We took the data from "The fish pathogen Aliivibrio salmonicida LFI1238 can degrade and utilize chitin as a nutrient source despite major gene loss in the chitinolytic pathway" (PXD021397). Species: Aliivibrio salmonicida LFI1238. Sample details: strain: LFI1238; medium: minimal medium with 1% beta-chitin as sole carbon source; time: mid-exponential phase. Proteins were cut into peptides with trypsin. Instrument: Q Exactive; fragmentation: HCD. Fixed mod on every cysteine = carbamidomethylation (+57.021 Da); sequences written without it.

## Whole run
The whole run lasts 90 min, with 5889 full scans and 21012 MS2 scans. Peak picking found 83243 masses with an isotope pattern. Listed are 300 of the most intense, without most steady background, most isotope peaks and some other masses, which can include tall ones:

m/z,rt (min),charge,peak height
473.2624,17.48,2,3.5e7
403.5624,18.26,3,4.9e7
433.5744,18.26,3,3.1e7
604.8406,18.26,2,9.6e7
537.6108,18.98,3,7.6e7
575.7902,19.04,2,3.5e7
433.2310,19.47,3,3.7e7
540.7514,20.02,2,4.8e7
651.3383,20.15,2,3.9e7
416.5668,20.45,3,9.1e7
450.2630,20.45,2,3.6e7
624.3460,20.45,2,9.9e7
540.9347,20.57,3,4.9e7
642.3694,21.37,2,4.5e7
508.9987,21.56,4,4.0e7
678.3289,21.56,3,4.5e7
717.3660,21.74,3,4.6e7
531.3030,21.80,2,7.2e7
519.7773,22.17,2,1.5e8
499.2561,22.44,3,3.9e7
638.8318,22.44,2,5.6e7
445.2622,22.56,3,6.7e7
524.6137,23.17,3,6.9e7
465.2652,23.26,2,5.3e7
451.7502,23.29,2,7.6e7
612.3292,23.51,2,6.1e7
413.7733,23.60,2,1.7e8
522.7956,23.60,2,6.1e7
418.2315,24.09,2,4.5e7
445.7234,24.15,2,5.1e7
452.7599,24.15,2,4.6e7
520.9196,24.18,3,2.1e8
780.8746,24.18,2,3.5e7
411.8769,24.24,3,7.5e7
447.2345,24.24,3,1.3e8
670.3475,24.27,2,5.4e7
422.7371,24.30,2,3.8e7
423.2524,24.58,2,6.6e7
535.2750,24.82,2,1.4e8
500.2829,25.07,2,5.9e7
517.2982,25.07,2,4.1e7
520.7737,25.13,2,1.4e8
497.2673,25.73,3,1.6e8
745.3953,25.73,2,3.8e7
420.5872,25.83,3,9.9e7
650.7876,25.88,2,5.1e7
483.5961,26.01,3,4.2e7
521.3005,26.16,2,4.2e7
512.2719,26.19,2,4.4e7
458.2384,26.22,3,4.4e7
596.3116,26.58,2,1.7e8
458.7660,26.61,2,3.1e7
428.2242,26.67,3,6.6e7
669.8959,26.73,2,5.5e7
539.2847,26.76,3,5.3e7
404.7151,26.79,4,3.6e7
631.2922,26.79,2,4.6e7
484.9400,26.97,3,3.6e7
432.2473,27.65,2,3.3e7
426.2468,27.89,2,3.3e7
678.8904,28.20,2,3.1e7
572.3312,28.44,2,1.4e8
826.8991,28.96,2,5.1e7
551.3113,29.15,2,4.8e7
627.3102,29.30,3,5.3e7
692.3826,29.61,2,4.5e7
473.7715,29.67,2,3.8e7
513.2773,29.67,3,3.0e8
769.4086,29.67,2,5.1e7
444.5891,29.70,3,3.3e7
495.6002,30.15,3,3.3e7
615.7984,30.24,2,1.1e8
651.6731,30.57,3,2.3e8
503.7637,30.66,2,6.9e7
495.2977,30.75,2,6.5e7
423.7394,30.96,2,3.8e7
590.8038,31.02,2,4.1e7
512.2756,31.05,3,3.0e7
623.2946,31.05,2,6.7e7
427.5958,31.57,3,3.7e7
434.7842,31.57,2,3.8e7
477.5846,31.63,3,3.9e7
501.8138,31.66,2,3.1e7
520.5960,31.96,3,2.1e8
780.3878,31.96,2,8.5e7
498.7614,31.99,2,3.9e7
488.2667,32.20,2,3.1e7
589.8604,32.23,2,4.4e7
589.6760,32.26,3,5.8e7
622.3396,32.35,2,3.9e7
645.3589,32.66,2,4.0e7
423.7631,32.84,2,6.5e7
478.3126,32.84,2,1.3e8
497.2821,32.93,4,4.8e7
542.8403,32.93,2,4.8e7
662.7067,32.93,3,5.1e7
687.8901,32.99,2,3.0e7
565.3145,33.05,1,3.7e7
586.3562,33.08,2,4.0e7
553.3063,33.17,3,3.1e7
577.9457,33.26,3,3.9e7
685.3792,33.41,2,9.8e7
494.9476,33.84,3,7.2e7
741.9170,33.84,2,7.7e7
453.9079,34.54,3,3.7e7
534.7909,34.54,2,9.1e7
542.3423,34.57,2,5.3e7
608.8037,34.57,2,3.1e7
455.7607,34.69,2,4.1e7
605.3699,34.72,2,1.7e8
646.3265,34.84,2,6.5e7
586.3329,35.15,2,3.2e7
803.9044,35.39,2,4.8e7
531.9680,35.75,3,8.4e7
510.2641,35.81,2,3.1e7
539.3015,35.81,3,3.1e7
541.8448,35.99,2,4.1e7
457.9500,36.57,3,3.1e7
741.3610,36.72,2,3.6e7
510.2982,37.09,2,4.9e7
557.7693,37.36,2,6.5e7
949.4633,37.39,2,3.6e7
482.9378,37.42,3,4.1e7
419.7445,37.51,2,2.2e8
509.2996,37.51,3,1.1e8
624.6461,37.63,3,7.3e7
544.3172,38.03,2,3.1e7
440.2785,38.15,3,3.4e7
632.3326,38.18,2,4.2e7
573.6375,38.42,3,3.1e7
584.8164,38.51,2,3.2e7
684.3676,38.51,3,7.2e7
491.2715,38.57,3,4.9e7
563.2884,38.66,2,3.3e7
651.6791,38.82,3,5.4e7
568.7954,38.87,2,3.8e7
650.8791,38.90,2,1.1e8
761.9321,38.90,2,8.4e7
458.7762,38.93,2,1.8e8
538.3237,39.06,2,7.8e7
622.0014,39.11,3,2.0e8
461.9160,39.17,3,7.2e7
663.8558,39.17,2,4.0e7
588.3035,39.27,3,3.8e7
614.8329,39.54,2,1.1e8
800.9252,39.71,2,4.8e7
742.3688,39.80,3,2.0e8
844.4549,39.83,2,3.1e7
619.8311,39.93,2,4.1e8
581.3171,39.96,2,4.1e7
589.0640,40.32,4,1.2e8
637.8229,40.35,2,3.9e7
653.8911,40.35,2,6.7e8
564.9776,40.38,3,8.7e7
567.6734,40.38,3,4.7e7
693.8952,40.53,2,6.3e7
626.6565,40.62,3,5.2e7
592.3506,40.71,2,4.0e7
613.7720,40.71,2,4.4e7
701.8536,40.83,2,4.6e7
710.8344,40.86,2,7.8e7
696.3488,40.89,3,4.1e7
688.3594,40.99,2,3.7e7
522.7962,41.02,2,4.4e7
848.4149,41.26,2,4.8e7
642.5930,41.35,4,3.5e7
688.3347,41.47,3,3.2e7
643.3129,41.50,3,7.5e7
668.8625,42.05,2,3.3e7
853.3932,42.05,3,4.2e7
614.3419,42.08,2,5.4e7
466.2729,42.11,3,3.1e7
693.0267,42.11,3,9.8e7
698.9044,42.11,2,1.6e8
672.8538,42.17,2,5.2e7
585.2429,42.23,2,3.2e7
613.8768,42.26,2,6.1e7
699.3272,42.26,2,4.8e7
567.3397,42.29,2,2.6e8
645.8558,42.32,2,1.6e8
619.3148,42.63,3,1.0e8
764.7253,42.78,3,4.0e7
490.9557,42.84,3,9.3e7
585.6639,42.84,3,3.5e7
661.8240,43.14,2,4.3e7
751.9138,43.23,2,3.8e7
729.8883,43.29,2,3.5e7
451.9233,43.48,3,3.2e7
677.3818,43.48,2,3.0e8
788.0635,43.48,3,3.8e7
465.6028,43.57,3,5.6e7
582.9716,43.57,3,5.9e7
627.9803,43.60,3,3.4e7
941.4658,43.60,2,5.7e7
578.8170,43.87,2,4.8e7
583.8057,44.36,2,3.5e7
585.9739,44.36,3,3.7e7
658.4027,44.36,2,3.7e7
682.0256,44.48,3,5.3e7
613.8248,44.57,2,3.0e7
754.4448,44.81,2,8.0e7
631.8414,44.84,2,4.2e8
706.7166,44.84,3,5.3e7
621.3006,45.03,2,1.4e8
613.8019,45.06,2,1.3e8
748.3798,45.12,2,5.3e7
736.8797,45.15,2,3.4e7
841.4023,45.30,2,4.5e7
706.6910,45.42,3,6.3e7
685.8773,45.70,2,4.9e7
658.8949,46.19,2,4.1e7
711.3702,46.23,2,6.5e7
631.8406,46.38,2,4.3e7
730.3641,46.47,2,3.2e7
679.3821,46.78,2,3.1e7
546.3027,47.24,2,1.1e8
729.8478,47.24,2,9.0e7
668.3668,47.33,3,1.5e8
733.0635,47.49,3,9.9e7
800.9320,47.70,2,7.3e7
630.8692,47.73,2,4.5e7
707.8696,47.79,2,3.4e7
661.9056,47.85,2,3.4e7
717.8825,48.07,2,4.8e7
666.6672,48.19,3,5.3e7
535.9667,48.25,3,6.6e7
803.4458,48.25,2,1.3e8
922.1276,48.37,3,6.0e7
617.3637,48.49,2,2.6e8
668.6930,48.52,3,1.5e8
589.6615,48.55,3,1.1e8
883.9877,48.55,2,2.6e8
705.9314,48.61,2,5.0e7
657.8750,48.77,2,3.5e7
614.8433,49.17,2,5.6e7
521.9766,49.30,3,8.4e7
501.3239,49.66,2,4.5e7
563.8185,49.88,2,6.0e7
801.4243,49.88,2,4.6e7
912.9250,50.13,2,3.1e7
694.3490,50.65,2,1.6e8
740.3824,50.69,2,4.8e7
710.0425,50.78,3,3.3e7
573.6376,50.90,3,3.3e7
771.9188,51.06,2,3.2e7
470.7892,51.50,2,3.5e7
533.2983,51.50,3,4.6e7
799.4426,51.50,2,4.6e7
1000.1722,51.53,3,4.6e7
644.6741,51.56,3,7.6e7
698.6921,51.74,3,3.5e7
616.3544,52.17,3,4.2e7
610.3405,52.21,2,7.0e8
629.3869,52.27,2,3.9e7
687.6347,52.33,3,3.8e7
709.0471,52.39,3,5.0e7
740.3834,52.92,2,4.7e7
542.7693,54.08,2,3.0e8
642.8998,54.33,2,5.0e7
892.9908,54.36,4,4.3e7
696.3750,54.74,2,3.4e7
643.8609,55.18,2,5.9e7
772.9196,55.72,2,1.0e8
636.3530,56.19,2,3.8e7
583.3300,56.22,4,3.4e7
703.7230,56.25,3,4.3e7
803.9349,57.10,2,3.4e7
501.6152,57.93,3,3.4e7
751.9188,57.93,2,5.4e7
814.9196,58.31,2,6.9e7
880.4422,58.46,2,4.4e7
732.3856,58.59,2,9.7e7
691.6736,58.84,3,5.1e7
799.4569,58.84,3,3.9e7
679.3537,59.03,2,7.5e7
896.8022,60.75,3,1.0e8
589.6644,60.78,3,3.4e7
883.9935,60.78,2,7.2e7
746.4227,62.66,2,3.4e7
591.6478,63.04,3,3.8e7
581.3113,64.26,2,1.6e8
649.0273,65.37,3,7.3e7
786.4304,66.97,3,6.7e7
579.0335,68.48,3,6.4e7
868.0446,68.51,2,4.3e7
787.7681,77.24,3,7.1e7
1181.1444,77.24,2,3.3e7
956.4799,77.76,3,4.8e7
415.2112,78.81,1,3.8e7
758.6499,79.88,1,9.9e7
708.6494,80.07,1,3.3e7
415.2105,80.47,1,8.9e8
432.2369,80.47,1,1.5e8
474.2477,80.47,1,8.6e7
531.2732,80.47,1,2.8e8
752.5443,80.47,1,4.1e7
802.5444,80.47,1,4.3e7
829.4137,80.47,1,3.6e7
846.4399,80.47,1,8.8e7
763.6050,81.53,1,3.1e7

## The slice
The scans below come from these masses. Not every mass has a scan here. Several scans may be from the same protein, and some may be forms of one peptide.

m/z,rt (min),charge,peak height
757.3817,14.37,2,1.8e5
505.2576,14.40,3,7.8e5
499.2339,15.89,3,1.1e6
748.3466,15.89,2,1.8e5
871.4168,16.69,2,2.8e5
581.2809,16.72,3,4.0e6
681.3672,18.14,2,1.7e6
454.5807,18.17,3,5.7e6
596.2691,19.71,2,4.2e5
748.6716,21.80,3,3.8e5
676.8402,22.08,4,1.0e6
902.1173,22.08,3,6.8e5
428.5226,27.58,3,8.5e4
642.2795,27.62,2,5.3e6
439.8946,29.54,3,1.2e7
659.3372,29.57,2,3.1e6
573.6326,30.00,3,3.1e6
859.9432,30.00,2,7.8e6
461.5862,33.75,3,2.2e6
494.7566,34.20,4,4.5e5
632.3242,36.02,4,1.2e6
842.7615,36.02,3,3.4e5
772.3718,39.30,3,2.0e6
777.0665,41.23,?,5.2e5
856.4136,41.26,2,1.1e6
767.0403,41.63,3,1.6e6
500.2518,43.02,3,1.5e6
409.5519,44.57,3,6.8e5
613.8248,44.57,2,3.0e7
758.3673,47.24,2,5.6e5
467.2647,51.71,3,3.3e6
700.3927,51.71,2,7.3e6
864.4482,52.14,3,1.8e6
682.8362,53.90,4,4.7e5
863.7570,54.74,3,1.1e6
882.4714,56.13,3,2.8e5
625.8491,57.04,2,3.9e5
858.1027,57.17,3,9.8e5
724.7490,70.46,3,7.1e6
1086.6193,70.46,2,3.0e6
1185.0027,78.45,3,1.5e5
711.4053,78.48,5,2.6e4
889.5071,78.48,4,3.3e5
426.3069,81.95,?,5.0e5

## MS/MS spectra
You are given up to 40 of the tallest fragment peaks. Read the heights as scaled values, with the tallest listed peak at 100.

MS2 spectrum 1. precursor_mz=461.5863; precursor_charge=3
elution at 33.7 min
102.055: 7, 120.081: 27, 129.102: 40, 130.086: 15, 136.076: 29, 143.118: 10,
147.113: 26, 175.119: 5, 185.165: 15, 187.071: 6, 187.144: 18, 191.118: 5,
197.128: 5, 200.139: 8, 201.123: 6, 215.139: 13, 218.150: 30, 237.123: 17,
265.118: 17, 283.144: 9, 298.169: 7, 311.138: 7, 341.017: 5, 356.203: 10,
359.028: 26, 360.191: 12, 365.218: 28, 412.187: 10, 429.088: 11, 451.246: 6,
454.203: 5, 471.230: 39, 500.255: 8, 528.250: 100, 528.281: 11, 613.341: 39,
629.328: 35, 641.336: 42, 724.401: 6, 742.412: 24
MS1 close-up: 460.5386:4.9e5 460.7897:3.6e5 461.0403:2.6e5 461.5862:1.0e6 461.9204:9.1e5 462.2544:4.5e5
Ions assigned: 528.250: b6, 641.336: b7, 129.102: y1-H2O, 613.341: a7, 471.230: b5, 629.328: y5, 218.150: y2, 136.076: imm Y, 365.218: y3, 120.081: imm F, 147.113: y1, 742.412: y6, 187.144: int(LT-CO), 237.123: int(TY-CO), 265.118: int(TY), 130.086: y1-NH3, 215.139: int(LT), 528.281: y4, 412.187: int(TYF), 356.203: b4, 283.144: int(YF-CO), 200.139: y2-H2O, 500.255: a6, 311.138: int(YF), 724.401: y6-H2O, 201.123: y2-NH3, 187.071: int(AD), 197.128: int(LT-H2O), 454.203: b5-NH3
Call: RAGADGILTYFAK
How sure: 99%
Source protein: Delta-aminolevulinic acid dehydratase (hemB, B6EHB2)

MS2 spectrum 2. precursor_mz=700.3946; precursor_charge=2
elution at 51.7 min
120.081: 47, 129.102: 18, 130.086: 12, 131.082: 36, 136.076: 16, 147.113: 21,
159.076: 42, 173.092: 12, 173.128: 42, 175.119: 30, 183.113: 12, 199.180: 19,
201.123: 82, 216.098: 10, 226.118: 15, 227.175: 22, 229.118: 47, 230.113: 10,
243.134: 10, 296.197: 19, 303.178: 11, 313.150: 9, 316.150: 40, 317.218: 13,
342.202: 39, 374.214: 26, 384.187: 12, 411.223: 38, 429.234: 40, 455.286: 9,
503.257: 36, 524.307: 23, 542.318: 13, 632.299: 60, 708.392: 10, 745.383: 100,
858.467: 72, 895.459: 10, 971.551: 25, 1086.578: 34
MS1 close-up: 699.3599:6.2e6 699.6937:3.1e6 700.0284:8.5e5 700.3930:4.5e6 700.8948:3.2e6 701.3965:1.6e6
Ions assigned: 745.383: y6, 201.123: b2, 858.467: y7, 632.299: y5, 229.118: int(ID), 173.128: a2, 429.234: b4, 316.150: int(SID), 342.202: int(IDL), 411.223: b4-H2O, 503.257: y4, 1086.578: y9, 175.119: y1, 374.214: y3, 971.551: y8, 524.307: b5-H2O, 227.175: int(LL), 296.197: b3-H2O, 199.180: int(LL-CO), 542.318: b5, 183.113: b2-H2O, 303.178: y2, 243.134: int(LE), 455.286: int(IDLL)
Call: LSIDLLLEEAQR
How sure: 99%
Source protein: Delta-aminolevulinic acid dehydratase (hemB, B6EHB2)

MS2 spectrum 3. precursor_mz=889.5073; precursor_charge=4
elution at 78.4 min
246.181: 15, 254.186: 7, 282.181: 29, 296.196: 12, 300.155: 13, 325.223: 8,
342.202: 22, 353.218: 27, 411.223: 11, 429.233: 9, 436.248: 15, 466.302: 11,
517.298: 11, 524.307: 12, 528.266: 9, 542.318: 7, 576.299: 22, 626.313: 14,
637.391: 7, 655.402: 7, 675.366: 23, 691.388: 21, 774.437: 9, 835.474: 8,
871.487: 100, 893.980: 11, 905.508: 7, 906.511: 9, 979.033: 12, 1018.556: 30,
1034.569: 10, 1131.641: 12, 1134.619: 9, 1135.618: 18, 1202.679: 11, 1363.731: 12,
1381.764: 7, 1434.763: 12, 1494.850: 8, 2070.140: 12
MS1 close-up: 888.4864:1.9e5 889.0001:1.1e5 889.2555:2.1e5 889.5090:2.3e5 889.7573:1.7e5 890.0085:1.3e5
Ions assigned: 871.487: y8, 1018.556: y9, 282.181: int(IPA), 353.218: int(PAIA), 675.366: y6, 342.202: int(IDL), 576.299: y5, 691.388: b12++, 246.181: y2, 436.248: y8++, 626.313: int(PVVSQD), 300.155: int(ELG), 2070.140: b18, 296.196: b3-H2O, 524.307: b5-H2O, 1131.641: y10, 979.033: b17++, 411.223: b4-H2O, 466.302: int(PAIAL), 893.980: b15++, 1202.679: y11, 774.437: y7, 429.233: b4, 1494.850: b13, 655.402: b6, 1381.764: b12, 637.391: b6-H2O, 542.318: b5
Call: LSIDLLLEEAQRLYELGIPAIALFPVVSQDVK picked at isotope +2
How sure: 99%
Source protein: Delta-aminolevulinic acid dehydratase (hemB, B6EHB2)

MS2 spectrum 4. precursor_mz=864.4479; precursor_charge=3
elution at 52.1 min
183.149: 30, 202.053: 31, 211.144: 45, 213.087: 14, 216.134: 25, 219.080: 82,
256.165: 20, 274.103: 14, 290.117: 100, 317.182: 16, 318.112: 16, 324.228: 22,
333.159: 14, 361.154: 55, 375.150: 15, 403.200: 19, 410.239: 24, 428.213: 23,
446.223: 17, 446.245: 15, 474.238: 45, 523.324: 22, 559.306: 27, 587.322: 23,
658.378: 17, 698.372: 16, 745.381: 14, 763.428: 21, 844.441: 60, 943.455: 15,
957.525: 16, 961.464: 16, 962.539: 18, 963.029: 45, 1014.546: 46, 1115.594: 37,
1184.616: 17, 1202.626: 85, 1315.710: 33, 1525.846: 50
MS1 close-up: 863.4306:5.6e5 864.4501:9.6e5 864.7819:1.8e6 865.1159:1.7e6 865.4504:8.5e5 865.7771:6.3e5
Ions assigned: 962.539: y17++, 745.381: y6
Call: ESVDSM(+15.99)PGVDRLSIDLLLEEAQR picked at isotope +3
How sure: 40%
Lower-ranked matches: VSSLESELQKQQSEGKEISQTVR picked at isotope +1, probability 10%; anything else, probability 50%
Source protein: Delta-aminolevulinic acid dehydratase (hemB, B6EHB2), if the peptide is right

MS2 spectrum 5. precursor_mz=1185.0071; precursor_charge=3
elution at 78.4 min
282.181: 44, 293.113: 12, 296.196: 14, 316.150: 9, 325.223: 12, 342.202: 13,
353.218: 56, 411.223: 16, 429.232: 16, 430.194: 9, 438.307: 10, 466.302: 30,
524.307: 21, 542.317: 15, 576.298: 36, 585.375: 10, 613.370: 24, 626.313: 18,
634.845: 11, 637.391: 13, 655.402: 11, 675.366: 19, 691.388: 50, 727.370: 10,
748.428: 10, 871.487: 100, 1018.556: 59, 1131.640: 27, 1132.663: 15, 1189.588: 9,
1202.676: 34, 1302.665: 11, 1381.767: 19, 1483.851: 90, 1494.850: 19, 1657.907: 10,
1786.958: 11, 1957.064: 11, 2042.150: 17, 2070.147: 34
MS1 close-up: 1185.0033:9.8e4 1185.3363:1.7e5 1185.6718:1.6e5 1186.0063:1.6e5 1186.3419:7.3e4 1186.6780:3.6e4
Ions assigned: 871.487: y8, 1483.851: y14, 1018.556: y9, 353.218: int(PAIA), 691.388: b12++, 282.181: int(IPA), 576.298: y5, 1202.676: y11, 2070.147: b18, 466.302: int(PAIAL), 1131.640: y10, 613.370: int(PAIALF), 524.307: b5-H2O, 1494.850: b13, 675.366: y6, 1381.767: b12, 626.313: int(PVVSQD), 2042.150: a18, 429.232: b4, 411.223: b4-H2O, 542.317: b5, 296.196: b3-H2O, 637.391: b6-H2O, 342.202: int(IDL), 293.113: int(YE), 1957.064: b17, 1786.958: b15, 655.402: b6, 1657.907: b14, 316.150: int(SID), 430.194: int(VSQD)
Call: LSIDLLLEEAQRLYELGIPAIALFPVVSQDVK
How sure: 90%
Source protein: Delta-aminolevulinic acid dehydratase (hemB, B6EHB2)

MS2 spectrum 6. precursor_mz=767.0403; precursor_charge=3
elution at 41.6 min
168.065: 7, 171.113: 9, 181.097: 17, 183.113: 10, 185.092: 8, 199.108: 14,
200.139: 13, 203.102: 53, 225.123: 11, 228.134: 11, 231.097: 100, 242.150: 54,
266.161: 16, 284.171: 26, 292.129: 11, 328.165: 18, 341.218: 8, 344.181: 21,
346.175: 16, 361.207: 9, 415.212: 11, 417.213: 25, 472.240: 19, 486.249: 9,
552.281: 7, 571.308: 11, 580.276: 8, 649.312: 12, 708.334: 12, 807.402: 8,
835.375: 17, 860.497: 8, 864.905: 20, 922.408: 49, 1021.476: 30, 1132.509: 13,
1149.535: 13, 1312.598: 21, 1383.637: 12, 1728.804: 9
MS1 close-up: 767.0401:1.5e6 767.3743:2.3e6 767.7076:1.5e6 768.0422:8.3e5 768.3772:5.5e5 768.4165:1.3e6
Ions assigned: 231.097: b2, 242.150: int(LQ), 203.102: a2, 922.408: y8, 1021.476: y9, 284.171: y2, 417.213: int(PTFA), 344.181: b3, 1312.598: y11, 864.905: y15++, 472.240: b4, 328.165: int(PTF-H2O), 181.097: int(PT-H2O), 835.375: y7, 346.175: int(PTF), 266.161: y2-H2O, 199.108: int(PT), 1132.509: y10-NH3, 1149.535: y10, 200.139: int(QV-CO), 1383.637: y12, 708.334: int(PTFAYQ), 649.312: y5, 415.212: y3, 571.308: b5, 292.129: int(YQ), 228.134: int(QV), 486.249: y4, 171.113: int(PT-CO), 1728.804: y15, 580.276: int(PTFAY), 341.218: int(LQV)
Call: TELQVPTFAYQVSGEYAMHK
How sure: 99%
Source protein: Delta-aminolevulinic acid dehydratase (hemB, B6EHB2)

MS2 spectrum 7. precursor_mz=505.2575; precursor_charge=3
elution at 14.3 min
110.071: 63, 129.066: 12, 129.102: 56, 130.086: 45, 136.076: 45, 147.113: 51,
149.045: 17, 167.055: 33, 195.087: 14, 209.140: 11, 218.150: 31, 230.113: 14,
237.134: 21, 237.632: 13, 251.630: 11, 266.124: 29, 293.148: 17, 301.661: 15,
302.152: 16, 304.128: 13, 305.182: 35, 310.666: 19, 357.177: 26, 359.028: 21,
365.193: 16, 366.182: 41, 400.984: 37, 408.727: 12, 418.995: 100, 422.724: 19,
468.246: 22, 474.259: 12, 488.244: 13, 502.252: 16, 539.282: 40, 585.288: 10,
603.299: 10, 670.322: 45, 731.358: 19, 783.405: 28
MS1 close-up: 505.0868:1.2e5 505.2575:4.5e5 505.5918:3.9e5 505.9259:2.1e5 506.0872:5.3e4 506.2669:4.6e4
Ions assigned: 110.071: imm H, 129.102: y1-H2O, 147.113: y1, 670.322: y6, 136.076: imm Y, 130.086: y1-NH3, 366.182: b7++, 539.282: y5, 305.182: y3, 218.150: y2, 266.124: b3, 783.405: y7, 357.177: b7-H2O++, 468.246: y4, 237.134: int(HV), 731.358: b7, 422.724: b8++, 293.148: b6-H2O++, 302.152: b6++, 502.252: b5, 365.193: b4, 230.113: int(TQ), 195.087: int(GH), 488.244: b9++, 129.066: b2, 474.259: a5, 251.630: b5++, 209.140: int(HV-CO), 585.288: b6-H2O, 603.299: b6
Call: AGHVHTQIMAYSAK
How sure: 99%
Source protein: Delta-aminolevulinic acid dehydratase (hemB, B6EHB2)

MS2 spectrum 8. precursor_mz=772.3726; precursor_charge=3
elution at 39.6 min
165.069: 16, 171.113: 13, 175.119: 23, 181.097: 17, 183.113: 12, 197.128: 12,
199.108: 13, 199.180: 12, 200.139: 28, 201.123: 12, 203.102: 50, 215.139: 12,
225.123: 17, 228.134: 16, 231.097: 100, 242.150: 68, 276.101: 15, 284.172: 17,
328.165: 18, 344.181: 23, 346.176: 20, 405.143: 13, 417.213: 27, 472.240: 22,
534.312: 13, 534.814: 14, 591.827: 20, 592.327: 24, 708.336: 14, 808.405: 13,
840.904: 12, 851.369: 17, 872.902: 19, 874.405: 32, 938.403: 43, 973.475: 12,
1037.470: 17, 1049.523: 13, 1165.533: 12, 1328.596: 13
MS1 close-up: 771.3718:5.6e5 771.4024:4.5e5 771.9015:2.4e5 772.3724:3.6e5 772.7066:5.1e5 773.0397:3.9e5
Compared with scan 6, the neutral mass is about 16.00 Da heavier. The peaks in common include scan 6's b2, b3, b4 and y2. Moved by the same mass: scan 6's y7 to 851.369, y8 to 938.403, y9 to 1037.470, y10 to 1165.533, y11 to 1328.596.
Ions assigned: 231.097: b2, 203.102: a2, 938.403: y8, 874.405: y8-CH4SO, 417.213: int(PTFA), 344.181: b3, 472.240: b4, 346.176: int(PTF), 872.902: y15++, 328.165: int(PTF-H2O), 284.172: y2, 1037.470: y9, 851.369: y7, 708.336: int(PTFAYQ), 1328.596: y11, 973.475: y9-CH4SO, 1165.533: y10, 840.904: y15-CH4SO++
Call: TELQVPTFAYQVSGEYAM(+15.99)HK
How sure: 99%
Source protein: Delta-aminolevulinic acid dehydratase (hemB, B6EHB2)

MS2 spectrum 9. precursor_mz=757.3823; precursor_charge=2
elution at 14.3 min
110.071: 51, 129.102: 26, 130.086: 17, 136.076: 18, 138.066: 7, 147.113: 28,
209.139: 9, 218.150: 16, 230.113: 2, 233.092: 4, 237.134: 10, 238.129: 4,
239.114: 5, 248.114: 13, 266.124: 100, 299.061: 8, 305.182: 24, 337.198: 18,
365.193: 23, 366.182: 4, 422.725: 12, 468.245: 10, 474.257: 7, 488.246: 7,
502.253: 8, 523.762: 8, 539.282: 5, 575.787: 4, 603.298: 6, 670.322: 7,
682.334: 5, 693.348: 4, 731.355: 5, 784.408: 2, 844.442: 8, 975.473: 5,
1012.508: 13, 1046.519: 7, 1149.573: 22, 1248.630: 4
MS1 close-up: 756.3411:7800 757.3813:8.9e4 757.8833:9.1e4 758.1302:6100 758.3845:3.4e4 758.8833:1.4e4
The same neutral mass as scan 7, at another charge and at about the same time. The peaks in common include that scan's b8++, b9++, y1, y2, y3, y4, y5 and y6.
Ions assigned: 266.124: b3, 110.071: imm H, 147.113: y1, 129.102: y1-H2O, 305.182: y3, 365.193: b4, 1149.573: y10, 337.198: a4, 136.076: imm Y, 130.086: y1-NH3, 218.150: y2, 1012.508: y9, 248.114: b3-H2O, 422.725: b8++, 468.245: y4, 237.134: int(HV), 209.139: int(HV-CO), 523.762: b10++, 844.442: b8, 502.253: b5, 474.257: a5, 1046.519: b10, 488.246: b9++, 670.322: y6, 603.298: b6, 731.355: b7, 239.114: int(HT), 539.282: y5, 975.473: b9, 366.182: b7++, 1248.630: y11, 238.129: a3, 693.348: y12++, 230.113: int(TQ)
Call: AGHVHTQIMAYSAK
How sure: 99%
Source protein: Delta-aminolevulinic acid dehydratase (hemB, B6EHB2)

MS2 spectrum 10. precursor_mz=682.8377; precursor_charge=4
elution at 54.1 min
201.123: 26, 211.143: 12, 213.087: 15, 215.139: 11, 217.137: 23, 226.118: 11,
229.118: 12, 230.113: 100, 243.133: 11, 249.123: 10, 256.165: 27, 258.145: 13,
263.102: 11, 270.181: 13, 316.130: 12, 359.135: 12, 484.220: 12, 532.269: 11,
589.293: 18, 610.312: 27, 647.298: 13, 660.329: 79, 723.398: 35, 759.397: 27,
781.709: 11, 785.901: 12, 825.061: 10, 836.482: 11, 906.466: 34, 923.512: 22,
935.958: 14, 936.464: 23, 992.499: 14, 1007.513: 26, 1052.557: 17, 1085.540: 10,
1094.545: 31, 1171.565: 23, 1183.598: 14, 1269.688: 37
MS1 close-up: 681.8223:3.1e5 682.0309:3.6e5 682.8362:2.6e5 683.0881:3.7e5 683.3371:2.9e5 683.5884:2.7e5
Ions assigned: 723.398: y5, 610.312: y4, 256.165: b3, 936.464: y15++ iso1, 1171.565: y19++, 923.512: y7, 1052.557: y8, 992.499: y16++, 935.958: y15++, 1183.598: y9, 484.220: b5-H2O, 359.135: int(N(+0.98)GW), 836.482: y6, 825.061: y20+++, 1085.540: y17++
Call: AAIMN(+0.98)GWLSERDTVMESLLCFKR
How sure: 95%
Source protein: Delta-aminolevulinic acid dehydratase (hemB, B6EHB2)

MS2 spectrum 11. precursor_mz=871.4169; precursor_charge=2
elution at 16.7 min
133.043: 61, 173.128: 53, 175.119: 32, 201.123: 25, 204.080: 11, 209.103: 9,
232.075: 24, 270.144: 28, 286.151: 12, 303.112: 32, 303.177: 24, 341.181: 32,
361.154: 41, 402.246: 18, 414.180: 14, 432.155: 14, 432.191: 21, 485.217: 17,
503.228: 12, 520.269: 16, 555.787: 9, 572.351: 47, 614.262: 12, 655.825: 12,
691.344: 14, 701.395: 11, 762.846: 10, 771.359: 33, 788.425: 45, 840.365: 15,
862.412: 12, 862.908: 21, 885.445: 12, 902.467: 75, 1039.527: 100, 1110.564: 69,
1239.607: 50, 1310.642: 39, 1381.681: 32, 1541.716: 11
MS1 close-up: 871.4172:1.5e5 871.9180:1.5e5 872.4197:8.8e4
Ions assigned: 1039.527: y9, 902.467: y8, 1110.564: y10, 133.043: imm C(cam), 173.128: a2, 1239.607: y11, 572.351: y5, 788.425: y7, 361.154: b3, 1310.642: y12, 771.359: y14++, 303.112: int(CAA), 175.119: y1, 1381.681: y13, 201.123: b2, 303.177: y2, 232.075: int(CA), 432.191: b4, 862.908: parent-NH3++, 402.246: y3, 485.217: b5-H2O, 520.269: y9++, 840.365: b8, 432.155: int(CAAE), 691.344: y13++, 414.180: b4-H2O, 286.151: y2-NH3, 862.412: parent-H2O++, 614.262: b12++, 655.825: y12++, 885.445: y8-NH3, 503.228: b5, 204.080: int(CA-CO), 701.395: y6, 1541.716: y14, 762.846: y14-NH3++, 209.103: int(AH), 555.787: y10++
Call: SLCAAEAHNSEGLVQR
How sure: 99%
Source protein: Delta-aminolevulinic acid dehydratase (hemB, B6EHB2)

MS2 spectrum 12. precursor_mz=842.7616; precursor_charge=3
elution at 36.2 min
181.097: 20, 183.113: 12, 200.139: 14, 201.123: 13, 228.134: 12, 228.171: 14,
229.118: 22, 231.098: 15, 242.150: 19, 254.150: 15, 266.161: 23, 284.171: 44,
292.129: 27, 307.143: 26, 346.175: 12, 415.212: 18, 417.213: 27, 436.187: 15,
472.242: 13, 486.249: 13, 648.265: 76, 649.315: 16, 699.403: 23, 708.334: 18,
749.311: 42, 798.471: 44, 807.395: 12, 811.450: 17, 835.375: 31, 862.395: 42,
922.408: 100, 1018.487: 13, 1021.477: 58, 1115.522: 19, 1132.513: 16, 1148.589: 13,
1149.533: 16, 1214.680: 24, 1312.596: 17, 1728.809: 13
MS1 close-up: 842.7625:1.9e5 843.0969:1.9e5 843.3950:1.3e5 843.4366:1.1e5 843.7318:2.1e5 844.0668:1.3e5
Compared with scan 6, the neutral mass is about 227.16 Da heavier. The peaks in common include scan 6's y4, y5, y7, y8, y9, y10, y11 and y15. Moved by the same mass: scan 6's b4 to 699.403 (b6 here), b5 to 798.471 (b7 here).
Ions assigned: 922.408: y8, 1021.477: y9, 798.471: b7, 284.171: y2, 835.375: y7, 292.129: int(YQ), 417.213: int(PTFA), 1214.680: b11, 699.403: b6, 266.161: y2-H2O, 242.150: int(LQ), 415.212: y3, 708.334: int(PTFAYQ), 1312.596: y11, 1149.533: y10, 649.315: y5, 1132.513: y10-NH3, 231.098: int(TE), 200.139: int(QV-CO), 228.171: b2, 486.249: y4, 1728.809: y15, 472.242: int(TELQ), 346.175: int(PTF), 228.134: int(QV)
Call: VKTELQVPTFAYQVSGEYAMHK
How sure: 99%
Source protein: Delta-aminolevulinic acid dehydratase (hemB, B6EHB2)

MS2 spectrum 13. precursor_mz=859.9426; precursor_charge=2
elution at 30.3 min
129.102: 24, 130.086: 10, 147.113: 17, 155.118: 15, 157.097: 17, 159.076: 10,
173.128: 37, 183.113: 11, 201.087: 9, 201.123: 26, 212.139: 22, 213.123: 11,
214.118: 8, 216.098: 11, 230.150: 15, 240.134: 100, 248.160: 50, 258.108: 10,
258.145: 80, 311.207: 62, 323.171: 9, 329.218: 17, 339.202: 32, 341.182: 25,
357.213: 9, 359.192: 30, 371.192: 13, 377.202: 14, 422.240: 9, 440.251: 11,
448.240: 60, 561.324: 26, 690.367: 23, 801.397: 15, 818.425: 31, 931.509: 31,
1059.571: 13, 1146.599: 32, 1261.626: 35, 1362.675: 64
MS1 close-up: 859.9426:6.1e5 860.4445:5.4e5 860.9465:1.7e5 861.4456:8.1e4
Ions assigned: 240.134: b3-H2O, 258.145: b3, 1362.675: y12, 448.240: y4, 248.160: y2, 173.128: int(TV-CO), 1261.626: y11, 339.202: b4-H2O, 1146.599: y10, 818.425: y7, 931.509: y8, 359.192: y3-H2O, 201.123: int(TV), 561.324: y5, 129.102: a2, 690.367: y6, 329.218: a4, 147.113: y1, 157.097: b2, 230.150: a3, 801.397: y7-NH3, 377.202: y3, 371.192: int(IQE), 1059.571: y9, 183.113: int(TV-H2O), 440.251: b5-H2O, 216.098: int(SQ), 159.076: int(GT), 258.108: int(QE), 130.086: y1-NH3, 201.087: int(AE), 357.213: b4
Call: VGTVTDSQIQEIAETK
How sure: 99%
Source protein: Large ribosomal subunit protein uL11 (rplK, B6ENR7)

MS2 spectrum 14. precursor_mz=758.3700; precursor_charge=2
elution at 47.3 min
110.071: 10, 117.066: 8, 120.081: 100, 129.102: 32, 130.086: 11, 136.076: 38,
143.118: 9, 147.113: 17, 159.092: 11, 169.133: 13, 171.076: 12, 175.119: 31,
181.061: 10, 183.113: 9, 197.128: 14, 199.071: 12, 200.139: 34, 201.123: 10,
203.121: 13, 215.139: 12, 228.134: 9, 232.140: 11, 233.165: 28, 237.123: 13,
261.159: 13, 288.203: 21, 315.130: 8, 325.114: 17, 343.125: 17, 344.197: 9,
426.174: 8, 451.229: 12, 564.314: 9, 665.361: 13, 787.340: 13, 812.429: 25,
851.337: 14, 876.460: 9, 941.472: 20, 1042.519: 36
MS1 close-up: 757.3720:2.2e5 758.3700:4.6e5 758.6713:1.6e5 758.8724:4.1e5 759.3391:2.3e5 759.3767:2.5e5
Ions assigned: 120.081: imm F, 1042.519: y8, 175.119: y1, 812.429: y6, 941.472: y7, 343.125: b4-H2O, 665.361: y5, 199.071: b2-H2O, 451.229: y3, 564.314: y4
Call: ESGSLTEFTLFER
How sure: 99%
Source protein: Uncharacterized protein (VSAL_I1411, B6EKS3)

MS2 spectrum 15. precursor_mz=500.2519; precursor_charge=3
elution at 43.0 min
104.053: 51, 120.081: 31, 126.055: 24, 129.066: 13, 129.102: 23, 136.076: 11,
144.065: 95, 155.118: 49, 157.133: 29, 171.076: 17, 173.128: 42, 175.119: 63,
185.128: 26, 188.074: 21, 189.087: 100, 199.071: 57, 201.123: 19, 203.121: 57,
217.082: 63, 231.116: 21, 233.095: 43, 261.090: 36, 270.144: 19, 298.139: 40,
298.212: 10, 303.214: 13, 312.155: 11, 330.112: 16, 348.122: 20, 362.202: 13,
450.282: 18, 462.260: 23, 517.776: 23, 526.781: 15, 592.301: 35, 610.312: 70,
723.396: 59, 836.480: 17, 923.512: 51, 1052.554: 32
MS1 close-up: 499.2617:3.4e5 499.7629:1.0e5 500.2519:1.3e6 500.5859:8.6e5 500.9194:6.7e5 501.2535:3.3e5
Against scan 10, this peptide measures about 1229.59 Da lighter. Recurring here: that scan's y4, y5, y6, y7 and y8.
Ions assigned: 189.087: a2, 610.312: y4, 217.082: b2, 175.119: y1, 723.396: y5, 203.121: int(VM-CO), 199.071: b2-H2O, 923.512: y7, 104.053: imm M, 233.095: int(ME-CO), 173.128: int(TV-CO), 298.139: b3-H2O, 261.090: int(ME), 592.301: y9++, 1052.554: y8, 120.081: imm F, 517.776: y8-H2O++, 462.260: y7++, 231.116: int(VM), 348.122: int(MES), 201.123: int(TV), 450.282: y3, 836.480: y6, 330.112: int(MES-H2O), 526.781: y8++, 362.202: y5++, 303.214: y2
Call: DTVMESLLCFKR
How sure: 99%
Source protein: Delta-aminolevulinic acid dehydratase (hemB, B6EHB2)

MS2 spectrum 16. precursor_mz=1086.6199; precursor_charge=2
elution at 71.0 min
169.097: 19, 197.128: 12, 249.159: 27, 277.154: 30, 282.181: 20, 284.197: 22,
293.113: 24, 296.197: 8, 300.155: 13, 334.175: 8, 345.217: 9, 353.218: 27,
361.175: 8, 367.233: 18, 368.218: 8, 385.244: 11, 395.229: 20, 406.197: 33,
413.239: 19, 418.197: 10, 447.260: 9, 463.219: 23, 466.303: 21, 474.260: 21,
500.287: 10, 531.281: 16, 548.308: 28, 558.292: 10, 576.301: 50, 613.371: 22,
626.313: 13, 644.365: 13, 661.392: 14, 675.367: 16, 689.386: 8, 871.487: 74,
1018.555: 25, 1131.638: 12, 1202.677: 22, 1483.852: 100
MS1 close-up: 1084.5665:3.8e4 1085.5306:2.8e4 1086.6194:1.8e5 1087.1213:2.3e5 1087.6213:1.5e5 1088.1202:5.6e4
Compared with scan 5, the neutral mass is about 1380.77 Da lighter. Shared peaks include scan 5's y6, y8, y9, y10, y11 and y14. Moved by the same mass: that scan's b17 to 576.301 (b5 here), b18 to 689.386 (b6 here).
Ions assigned: 1483.852: y14, 871.487: y8, 576.301: b5, 406.197: b3, 277.154: b2, 548.308: a5, 249.159: a2, 353.218: int(PAIA), 1018.555: y9, 293.113: int(YE), 463.219: int(YELG), 613.371: int(PAIALF), 1202.677: y11, 284.197: int(LGI), 466.303: int(PAIAL), 282.181: int(IPA), 413.239: int(ELGI), 169.097: int(PA), 675.367: y6, 661.392: a6, 300.155: int(ELG), 626.313: int(PVVSQD), 197.128: int(PV), 1131.638: y10, 558.292: b5-H2O, 689.386: b6, 296.197: int(PVV)
Call: LYELGIPAIALFPVVSQDVK
How sure: 90%
Source protein: Delta-aminolevulinic acid dehydratase (hemB, B6EHB2)

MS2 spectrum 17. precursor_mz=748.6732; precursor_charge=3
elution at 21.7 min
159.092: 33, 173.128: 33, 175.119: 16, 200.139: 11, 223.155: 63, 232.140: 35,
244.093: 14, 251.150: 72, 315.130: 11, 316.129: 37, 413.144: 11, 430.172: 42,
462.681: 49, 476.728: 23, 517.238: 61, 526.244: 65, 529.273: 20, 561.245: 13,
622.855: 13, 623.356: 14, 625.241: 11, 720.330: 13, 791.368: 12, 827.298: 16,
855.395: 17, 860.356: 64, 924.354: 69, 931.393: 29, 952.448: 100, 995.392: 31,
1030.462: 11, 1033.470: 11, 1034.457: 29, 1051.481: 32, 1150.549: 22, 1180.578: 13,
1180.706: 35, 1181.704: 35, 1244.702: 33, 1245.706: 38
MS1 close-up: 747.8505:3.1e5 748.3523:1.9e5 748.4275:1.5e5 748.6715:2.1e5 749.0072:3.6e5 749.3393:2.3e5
Ions assigned: 924.354: y8, 526.244: b11++, 860.356: y8-CH4SO, 517.238: b11-H2O++, 462.681: y8++, 232.140: y2, 1051.481: b11, 995.392: y9, 1034.457: b11-NH3, 931.393: y9-CH4SO, 1150.549: b12, 827.298: y7, 175.119: y1, 244.093: int(GAD), 720.330: b7-NH3, 561.245: y5-CH4SO, 791.368: b8-NH3, 625.241: y5, 1033.470: b11-H2O, 1030.462: y10-CH4SO, 315.130: int(AGAD)
Call: QALSHAEAGADVVAPSDM(+15.99)MDGR
How sure: 45%
Lower-ranked matches: QALSHAEAGADVVAPSDMM(+15.99)DGR, probability 45%
Source protein: Delta-aminolevulinic acid dehydratase (hemB, B6EHB2)
Likely co-fragmented peptide: WENLPPNDQPER (2+, m/z 747.85): 316.129: b2, 430.172: b3, 529.273: y4, 855.395: y7, 952.448: y8

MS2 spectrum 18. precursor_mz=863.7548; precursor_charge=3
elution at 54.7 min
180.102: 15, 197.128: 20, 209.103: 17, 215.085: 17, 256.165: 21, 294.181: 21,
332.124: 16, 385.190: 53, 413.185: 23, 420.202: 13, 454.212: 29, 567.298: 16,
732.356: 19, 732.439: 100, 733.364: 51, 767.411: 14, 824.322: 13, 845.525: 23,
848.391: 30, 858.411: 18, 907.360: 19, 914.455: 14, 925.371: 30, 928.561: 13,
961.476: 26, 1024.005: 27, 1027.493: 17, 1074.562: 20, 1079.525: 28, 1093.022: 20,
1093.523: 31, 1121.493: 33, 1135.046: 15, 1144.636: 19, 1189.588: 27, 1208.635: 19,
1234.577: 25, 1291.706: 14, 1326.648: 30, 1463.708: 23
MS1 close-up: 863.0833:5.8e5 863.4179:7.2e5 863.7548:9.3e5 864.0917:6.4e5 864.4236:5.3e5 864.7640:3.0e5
Ions assigned: 385.190: b4-H2O, 1093.523: y18++ iso1, 454.212: y3, 256.165: b3, 294.181: y2, 1093.022: y18++, 1027.493: y8, 567.298: y4, 767.411: y6, 914.455: y15++
Call: AAIM(+15.99)NGWLSERDTVMESLLCFK picked at isotope +2
How sure: 85%
Lower-ranked matches: anything else, probability 15%
Source protein: Delta-aminolevulinic acid dehydratase (hemB, B6EHB2)

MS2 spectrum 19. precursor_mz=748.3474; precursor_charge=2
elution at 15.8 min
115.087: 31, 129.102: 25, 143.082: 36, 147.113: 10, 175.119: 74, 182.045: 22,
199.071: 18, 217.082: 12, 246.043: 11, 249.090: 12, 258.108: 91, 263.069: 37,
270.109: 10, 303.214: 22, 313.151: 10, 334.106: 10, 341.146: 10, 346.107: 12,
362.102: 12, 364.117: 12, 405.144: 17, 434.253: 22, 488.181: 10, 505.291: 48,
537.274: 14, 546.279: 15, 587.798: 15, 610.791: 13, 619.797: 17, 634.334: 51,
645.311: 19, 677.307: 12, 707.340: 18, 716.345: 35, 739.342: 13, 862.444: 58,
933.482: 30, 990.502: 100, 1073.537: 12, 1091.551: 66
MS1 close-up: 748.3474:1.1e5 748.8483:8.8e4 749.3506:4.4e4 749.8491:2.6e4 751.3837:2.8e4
Ions assigned: 990.502: y9, 258.108: b3, 175.119: y1, 1091.551: y10, 862.444: y7, 634.334: y5, 505.291: y4, 263.069: int(DM(+15.99)), 143.082: b2, 716.345: parent-CH4SO++, 115.087: a2, 933.482: y8, 434.253: y3, 303.214: y2, 645.311: y12-CH4SO++, 619.797: y11++, 405.144: b4, 587.798: y11-CH4SO++, 546.279: y10++, 537.274: y10-H2O++, 739.342: parent-H2O++, 610.791: y11-H2O++, 1073.537: y10-H2O, 346.107: int(DM(+15.99)T-H2O), 249.090: int(M(+15.99)T), 364.117: int(DM(+15.99)T), 677.307: y12++, 334.106: int(ADM(+15.99)), 488.181: b5-H2O, 341.146: b4-CH4SO
Call: AADM(+15.99)TGADIEAMKR
How sure: 99%
Source protein: Large ribosomal subunit protein uL11 (rplK, B6ENR7)

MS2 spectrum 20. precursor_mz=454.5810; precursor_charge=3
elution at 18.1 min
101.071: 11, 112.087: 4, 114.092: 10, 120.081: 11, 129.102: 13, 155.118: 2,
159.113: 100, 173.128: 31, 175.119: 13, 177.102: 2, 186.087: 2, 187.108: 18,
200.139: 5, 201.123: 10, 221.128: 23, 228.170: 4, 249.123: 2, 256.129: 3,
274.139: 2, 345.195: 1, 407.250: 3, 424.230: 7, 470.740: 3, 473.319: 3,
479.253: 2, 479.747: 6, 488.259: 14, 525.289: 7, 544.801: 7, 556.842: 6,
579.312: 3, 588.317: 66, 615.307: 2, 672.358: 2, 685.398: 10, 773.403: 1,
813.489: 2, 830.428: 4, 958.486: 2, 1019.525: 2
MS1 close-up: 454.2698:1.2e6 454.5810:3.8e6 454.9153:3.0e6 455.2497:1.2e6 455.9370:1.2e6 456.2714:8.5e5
Ions assigned: 159.113: a2, 588.317: y10++, 173.128: int(SI-CO), 221.128: int(TF-CO), 187.108: b2, 488.259: y8++, 175.119: y1, 101.071: imm Q, 120.081: imm F, 201.123: int(SI), 525.289: y4-NH3, 424.230: y7++, 544.801: y9++, 479.747: y8-NH3++, 830.428: y7-NH3, 112.087: imm R-NH3, 579.312: y10-H2O++, 256.129: b3-H2O, 958.486: y8-NH3, 249.123: int(TF), 479.253: y8-H2O++, 274.139: b3, 672.358: y5-NH3, 186.087: int(QG), 345.195: y5++, 773.403: y6-NH3
Call: SVSIQGTFPNRR
How sure: 99%
Source protein: Delta-aminolevulinic acid dehydratase (hemB, B6EHB2)

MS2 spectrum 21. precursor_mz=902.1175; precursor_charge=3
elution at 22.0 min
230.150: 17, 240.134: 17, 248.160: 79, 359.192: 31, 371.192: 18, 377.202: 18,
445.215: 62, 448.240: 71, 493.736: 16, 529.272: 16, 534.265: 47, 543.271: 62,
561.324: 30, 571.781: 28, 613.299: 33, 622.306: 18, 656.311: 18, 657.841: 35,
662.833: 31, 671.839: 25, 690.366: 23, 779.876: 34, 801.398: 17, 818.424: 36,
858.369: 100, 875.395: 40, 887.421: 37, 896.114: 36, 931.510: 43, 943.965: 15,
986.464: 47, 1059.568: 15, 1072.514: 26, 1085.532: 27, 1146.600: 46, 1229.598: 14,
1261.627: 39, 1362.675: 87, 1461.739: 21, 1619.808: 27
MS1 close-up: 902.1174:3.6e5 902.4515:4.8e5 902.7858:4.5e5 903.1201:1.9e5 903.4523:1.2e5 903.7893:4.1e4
Compared with scan 13, this peptide measures about 985.46 Da heavier. Shared peaks include scan 13's y5, y6, y7, y8, y9, y10, y11 and y12.
Ions assigned: 858.369: b9, 1362.675: y12, 248.160: y2, 448.240: y4, 543.271: b11++, 445.215: b5, 534.265: b11-H2O++, 986.464: b10, 1146.600: y10, 931.510: y8, 1261.627: y11, 887.421: b18++, 896.114: parent-H2O+++, 818.424: y7, 779.876: b16++, 613.299: b13-H2O++, 359.192: y3-H2O, 662.833: b14-H2O++, 561.324: y5, 571.781: b12++, 1619.808: y15, 1085.532: b11, 1072.514: b21++, 671.839: b14++, 690.366: y6, 1461.739: y13, 371.192: int(IQE), 622.306: b13++, 656.311: b7, 377.202: y3, 230.150: y2-H2O, 801.398: y7-NH3, 493.736: b10++, 943.965: b19++, 1059.568: y9
Call: SGSGRPNSDKVGTVTDSQIQEIAETK
How sure: 99%
Source protein: Large ribosomal subunit protein uL11 (rplK, B6ENR7)

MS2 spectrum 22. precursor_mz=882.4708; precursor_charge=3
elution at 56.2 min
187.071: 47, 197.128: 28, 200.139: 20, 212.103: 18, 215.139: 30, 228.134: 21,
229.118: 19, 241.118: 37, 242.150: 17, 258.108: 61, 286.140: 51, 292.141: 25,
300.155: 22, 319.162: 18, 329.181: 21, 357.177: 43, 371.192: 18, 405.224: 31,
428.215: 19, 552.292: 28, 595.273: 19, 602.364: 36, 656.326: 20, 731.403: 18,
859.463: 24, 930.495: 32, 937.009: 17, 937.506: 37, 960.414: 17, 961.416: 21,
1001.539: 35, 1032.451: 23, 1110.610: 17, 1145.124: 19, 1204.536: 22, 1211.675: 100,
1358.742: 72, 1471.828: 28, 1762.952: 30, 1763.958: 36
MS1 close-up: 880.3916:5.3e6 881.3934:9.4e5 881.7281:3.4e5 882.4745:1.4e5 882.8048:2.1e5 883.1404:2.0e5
Ions assigned: -
Call: unidentified

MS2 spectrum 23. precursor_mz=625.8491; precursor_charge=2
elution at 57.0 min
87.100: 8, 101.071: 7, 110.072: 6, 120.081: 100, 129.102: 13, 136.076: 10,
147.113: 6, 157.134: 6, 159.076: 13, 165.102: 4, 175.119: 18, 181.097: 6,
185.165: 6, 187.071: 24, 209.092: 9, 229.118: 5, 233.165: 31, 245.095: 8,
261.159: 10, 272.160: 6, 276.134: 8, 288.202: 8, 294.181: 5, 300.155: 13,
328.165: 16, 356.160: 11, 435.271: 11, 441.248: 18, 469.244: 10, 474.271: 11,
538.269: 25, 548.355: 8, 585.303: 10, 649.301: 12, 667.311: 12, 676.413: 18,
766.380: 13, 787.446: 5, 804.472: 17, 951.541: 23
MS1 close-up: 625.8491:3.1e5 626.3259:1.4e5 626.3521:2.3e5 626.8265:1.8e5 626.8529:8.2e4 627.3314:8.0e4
Ions assigned: 120.081: imm F, 233.165: int(IF-CO), 187.071: b2, 951.541: y7, 676.413: y5, 175.119: y1, 804.472: y6, 300.155: b3, 159.076: a2, 435.271: y3, 261.159: int(IF), 548.355: y4, 288.202: y2, 276.134: int(FQ), 101.071: imm Q, 272.160: a3, 787.446: y6-NH3
Call: DAIFQQLFLR
How sure: 99%
Source protein: Uncharacterized protein (VSAL_I1411, B6EKS3)

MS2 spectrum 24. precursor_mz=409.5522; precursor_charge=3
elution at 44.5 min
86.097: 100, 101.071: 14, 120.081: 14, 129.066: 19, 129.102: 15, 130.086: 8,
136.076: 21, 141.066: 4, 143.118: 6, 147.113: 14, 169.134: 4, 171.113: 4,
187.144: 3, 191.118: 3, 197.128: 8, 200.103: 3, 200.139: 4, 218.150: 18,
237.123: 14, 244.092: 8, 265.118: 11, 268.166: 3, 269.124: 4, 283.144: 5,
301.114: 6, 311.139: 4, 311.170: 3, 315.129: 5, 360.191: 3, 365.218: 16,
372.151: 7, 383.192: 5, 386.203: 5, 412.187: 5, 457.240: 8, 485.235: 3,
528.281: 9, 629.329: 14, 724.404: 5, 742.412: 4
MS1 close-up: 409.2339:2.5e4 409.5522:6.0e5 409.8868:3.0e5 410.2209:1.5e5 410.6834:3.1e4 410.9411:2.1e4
Relative to scan 1, this peptide measures about 156.10 Da lighter. The peaks in common include that scan's y1, y2, y3, y4, y5 and y6. Shifted by that mass: that scan's b4 to 200.103 (b3 here), b5 to 315.129 (b4 here), b6 to 372.151 (b5 here), b7 to 485.235 (b6 here).
Ions assigned: 86.097: imm L/I, 136.076: imm Y, 129.066: b2, 218.150: y2, 365.218: y3, 129.102: y1-H2O, 237.123: int(TY-CO), 629.329: y5, 120.081: imm F, 147.113: y1, 101.071: a2, 265.118: int(TY), 528.281: y4, 244.092: int(GAD), 457.240: a6, 130.086: y1-NH3, 372.151: b5, 301.114: int(GADG), 143.118: int(GI-CO), 315.129: b4, 724.404: y6-H2O, 412.187: int(TYF), 283.144: int(YF-CO), 200.139: y2-H2O, 742.412: y6, 311.139: int(YF), 171.113: int(GI), 485.235: b6, 200.103: b3
Call: AGADGILTYFAK
How sure: 99%
Source protein: Delta-aminolevulinic acid dehydratase (hemB, B6EHB2)

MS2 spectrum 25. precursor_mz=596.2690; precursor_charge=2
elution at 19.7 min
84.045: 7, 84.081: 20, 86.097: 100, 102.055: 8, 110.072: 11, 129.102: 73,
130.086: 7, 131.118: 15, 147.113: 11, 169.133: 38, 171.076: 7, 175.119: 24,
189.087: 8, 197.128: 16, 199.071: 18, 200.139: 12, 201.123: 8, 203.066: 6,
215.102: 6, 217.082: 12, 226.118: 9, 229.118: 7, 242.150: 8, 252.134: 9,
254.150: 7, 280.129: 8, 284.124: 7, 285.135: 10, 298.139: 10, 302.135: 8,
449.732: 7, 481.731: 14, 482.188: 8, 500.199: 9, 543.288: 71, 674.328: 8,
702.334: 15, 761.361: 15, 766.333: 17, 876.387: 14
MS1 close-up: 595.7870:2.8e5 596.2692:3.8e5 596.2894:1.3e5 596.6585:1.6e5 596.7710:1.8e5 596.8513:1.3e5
Ions assigned: 543.288: y5, 175.119: y1, 199.071: b2-H2O, 761.361: y7, 876.387: y8, 217.082: b2, 298.139: b3-H2O, 500.199: b5-H2O, 102.055: a1, 302.135: int(SVD), 189.087: a2, 674.328: y6, 284.124: int(SVD-H2O), 84.045: imm E-H2O, 254.150: int(PGV)
Call: ESVDSMPGVDR
How sure: 99%
Source protein: Delta-aminolevulinic acid dehydratase (hemB, B6EHB2)

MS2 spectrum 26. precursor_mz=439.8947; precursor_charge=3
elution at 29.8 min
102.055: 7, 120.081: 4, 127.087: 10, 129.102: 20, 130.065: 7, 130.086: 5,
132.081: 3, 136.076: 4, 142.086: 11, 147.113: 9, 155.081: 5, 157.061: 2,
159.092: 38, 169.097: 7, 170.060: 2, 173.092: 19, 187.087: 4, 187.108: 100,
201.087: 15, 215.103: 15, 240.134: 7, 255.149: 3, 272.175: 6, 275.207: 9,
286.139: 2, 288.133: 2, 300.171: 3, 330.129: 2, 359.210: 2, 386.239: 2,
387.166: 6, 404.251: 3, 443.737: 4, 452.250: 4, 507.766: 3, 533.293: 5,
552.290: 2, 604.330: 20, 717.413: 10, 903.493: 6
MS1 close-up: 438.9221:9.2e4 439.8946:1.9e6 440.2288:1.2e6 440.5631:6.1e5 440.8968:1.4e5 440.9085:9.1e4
Ions assigned: 187.108: a2, 159.092: imm W, 129.102: y1-H2O, 604.330: y5, 173.092: int(AE-CO), 201.087: int(AE), 215.103: b2, 717.413: y6, 147.113: y1, 275.207: y2, 102.055: imm E, 387.166: int(AEW), 272.175: int(WL-CO), 903.493: y7, 130.086: y1-NH3, 533.293: y4, 452.250: y7++, 443.737: y7-NH3++, 404.251: y3, 507.766: y8-H2O++, 300.171: int(WL), 386.239: y3-H2O, 330.129: int(AEE), 552.290: y9++, 286.139: b3, 359.210: y6++
Call: DVAEWLAEEKK
How sure: 99%
Source protein: Delta-aminolevulinic acid dehydratase (hemB, B6EHB2)

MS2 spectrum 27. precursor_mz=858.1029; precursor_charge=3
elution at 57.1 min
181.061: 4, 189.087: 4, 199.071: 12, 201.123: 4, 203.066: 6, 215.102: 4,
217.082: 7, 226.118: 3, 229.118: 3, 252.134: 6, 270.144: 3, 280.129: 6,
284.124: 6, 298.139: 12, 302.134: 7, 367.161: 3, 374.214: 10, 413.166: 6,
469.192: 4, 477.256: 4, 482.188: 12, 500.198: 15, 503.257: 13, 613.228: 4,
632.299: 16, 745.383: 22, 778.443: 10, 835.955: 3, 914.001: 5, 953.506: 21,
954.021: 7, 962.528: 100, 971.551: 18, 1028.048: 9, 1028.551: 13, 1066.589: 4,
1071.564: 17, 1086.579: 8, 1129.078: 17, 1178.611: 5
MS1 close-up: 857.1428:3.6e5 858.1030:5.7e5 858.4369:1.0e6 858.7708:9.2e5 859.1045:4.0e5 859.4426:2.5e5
Against scan 2, the neutral mass is about 1172.51 Da heavier. Shared peaks include scan 2's y3, y4, y5, y6, y8 and y9.
Ions assigned: 962.528: y17++, 745.383: y6, 971.551: y8, 1071.564: y19++, 1129.078: y20++, 632.299: y5, 500.198: b5-H2O, 1028.551: y18++ iso1, 503.257: y4, 298.139: b3-H2O, 199.071: b2-H2O, 374.214: y3, 778.443: y13++, 1028.048: y18++, 1086.579: y9, 217.082: b2, 302.134: int(SVD), 954.021: y17-NH3++, 413.166: b4-H2O, 284.124: int(SVD-H2O), 252.134: y4++, 203.066: int(DS), 914.001: y16++, 1178.611: y21++, 189.087: a2, 215.102: int(VD), 201.123: int(LS), 229.118: int(ID), 835.955: y14++
Call: ESVDSMPGVDRLSIDLLLEEAQR
How sure: 99%
Source protein: Delta-aminolevulinic acid dehydratase (hemB, B6EHB2)

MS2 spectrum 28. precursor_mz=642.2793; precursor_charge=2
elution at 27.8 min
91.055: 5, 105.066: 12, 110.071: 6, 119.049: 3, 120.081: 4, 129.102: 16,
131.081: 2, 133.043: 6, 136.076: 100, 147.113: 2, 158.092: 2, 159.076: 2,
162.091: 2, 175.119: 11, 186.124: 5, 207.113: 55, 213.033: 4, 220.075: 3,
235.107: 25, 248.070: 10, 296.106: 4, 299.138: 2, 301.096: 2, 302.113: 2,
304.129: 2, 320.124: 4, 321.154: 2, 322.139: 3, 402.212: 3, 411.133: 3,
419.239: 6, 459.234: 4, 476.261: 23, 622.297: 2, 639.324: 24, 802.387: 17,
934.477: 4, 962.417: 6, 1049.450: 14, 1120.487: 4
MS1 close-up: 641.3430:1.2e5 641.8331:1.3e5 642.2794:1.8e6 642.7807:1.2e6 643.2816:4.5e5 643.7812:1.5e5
Ions assigned: 136.076: imm Y, 207.113: a2, 235.107: b2, 639.324: y5, 476.261: y4, 802.387: y6, 1049.450: y8, 175.119: y1, 248.070: int(SC), 962.417: y7, 419.239: y3, 133.043: imm C(cam), 459.234: y4-NH3, 1120.487: y9, 120.081: imm F, 322.139: b3, 411.133: int(SCY), 402.212: y3-NH3, 220.075: int(SC-CO), 304.129: b3-H2O, 131.081: int(AS-CO), 159.076: int(AS), 622.297: y5-NH3, 158.092: y1-NH3
Call: YASCYYGPFR
How sure: 99%
Source protein: Delta-aminolevulinic acid dehydratase (hemB, B6EHB2)

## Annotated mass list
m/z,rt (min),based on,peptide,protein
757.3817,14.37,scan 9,AGHVHTQIMAYSAK,hemB
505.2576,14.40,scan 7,AGHVHTQIMAYSAK,hemB
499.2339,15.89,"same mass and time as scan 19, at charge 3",AADM(+15.99)TGADIEAMKR,rplK
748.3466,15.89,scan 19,AADM(+15.99)TGADIEAMKR,rplK
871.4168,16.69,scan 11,SLCAAEAHNSEGLVQR,hemB
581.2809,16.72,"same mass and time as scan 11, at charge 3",SLCAAEAHNSEGLVQR,hemB
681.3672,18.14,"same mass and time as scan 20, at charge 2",SVSIQGTFPNRR,hemB
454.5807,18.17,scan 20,SVSIQGTFPNRR,hemB
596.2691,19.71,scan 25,ESVDSMPGVDR,hemB
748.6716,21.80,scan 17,QALSHAEAGADVVAPSDM(+15.99)MDGR (site uncertain),hemB
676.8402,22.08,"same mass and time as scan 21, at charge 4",SGSGRPNSDKVGTVTDSQIQEIAETK,rplK
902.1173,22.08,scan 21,SGSGRPNSDKVGTVTDSQIQEIAETK,rplK
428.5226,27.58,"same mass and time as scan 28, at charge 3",YASCYYGPFR,hemB
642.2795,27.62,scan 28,YASCYYGPFR,hemB
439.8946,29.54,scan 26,DVAEWLAEEKK,hemB
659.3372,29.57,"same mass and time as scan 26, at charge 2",DVAEWLAEEKK,hemB
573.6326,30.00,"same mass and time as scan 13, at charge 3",VGTVTDSQIQEIAETK,rplK
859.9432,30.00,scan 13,VGTVTDSQIQEIAETK,rplK
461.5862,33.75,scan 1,RAGADGILTYFAK,hemB
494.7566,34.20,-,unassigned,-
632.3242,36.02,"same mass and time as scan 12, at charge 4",VKTELQVPTFAYQVSGEYAMHK,hemB
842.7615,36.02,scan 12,VKTELQVPTFAYQVSGEYAMHK,hemB
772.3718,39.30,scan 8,TELQVPTFAYQVSGEYAM(+15.99)HK,hemB
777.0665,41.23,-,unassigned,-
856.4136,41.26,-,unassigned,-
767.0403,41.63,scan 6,TELQVPTFAYQVSGEYAMHK,hemB
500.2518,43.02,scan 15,DTVMESLLCFKR,hemB
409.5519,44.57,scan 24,AGADGILTYFAK,hemB
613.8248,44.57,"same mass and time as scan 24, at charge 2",AGADGILTYFAK,hemB
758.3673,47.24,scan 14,ESGSLTEFTLFER,Uncharacterized protein (B6EKS3)
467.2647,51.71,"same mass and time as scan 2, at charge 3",LSIDLLLEEAQR,hemB
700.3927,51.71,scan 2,LSIDLLLEEAQR,hemB
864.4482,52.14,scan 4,ESVDSM(+15.99)PGVDRLSIDLLLEEAQR picked at isotope +3 (only a guess),"hemB, if the peptide is right"
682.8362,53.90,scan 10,AAIMN(+0.98)GWLSERDTVMESLLCFKR,hemB
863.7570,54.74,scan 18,AAIM(+15.99)NGWLSERDTVMESLLCFK picked at isotope +2,hemB
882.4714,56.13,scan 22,unassigned,-
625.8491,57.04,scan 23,DAIFQQLFLR,Uncharacterized protein (B6EKS3)
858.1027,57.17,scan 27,ESVDSMPGVDRLSIDLLLEEAQR,hemB
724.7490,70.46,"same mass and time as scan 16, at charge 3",LYELGIPAIALFPVVSQDVK,hemB
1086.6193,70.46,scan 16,LYELGIPAIALFPVVSQDVK,hemB
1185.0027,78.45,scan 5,LSIDLLLEEAQRLYELGIPAIALFPVVSQDVK,hemB
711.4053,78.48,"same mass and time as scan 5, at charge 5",LSIDLLLEEAQRLYELGIPAIALFPVVSQDVK,hemB
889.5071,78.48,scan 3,LSIDLLLEEAQRLYELGIPAIALFPVVSQDVK picked at isotope +2,hemB
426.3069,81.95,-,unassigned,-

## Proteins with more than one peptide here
- Scans 1, 2, 3, 5, 6, 7, 8, 9, 10, 11, 12, 15, 16, 17, 18, 20, 24, 25, 26, 27 and 28: 18 peptides of Delta-aminolevulinic acid dehydratase (hemB, B6EHB2). These scans cover residues 2-13, 51-109, 159-180, 191-214 and 271-338 of its 338 residues. Scan 4 may belong here too.
- Scans 13, 19 and 21: 3 peptides of Large ribosomal subunit protein uL11 (rplK, B6ENR7). These scans cover residues 88-127 of its 142 residues.
- Scans 14 and 23: 2 peptides of Uncharacterized protein (VSAL_I1411, B6EKS3). These scans cover residues 5-14 and 73-85 of its 152 residues.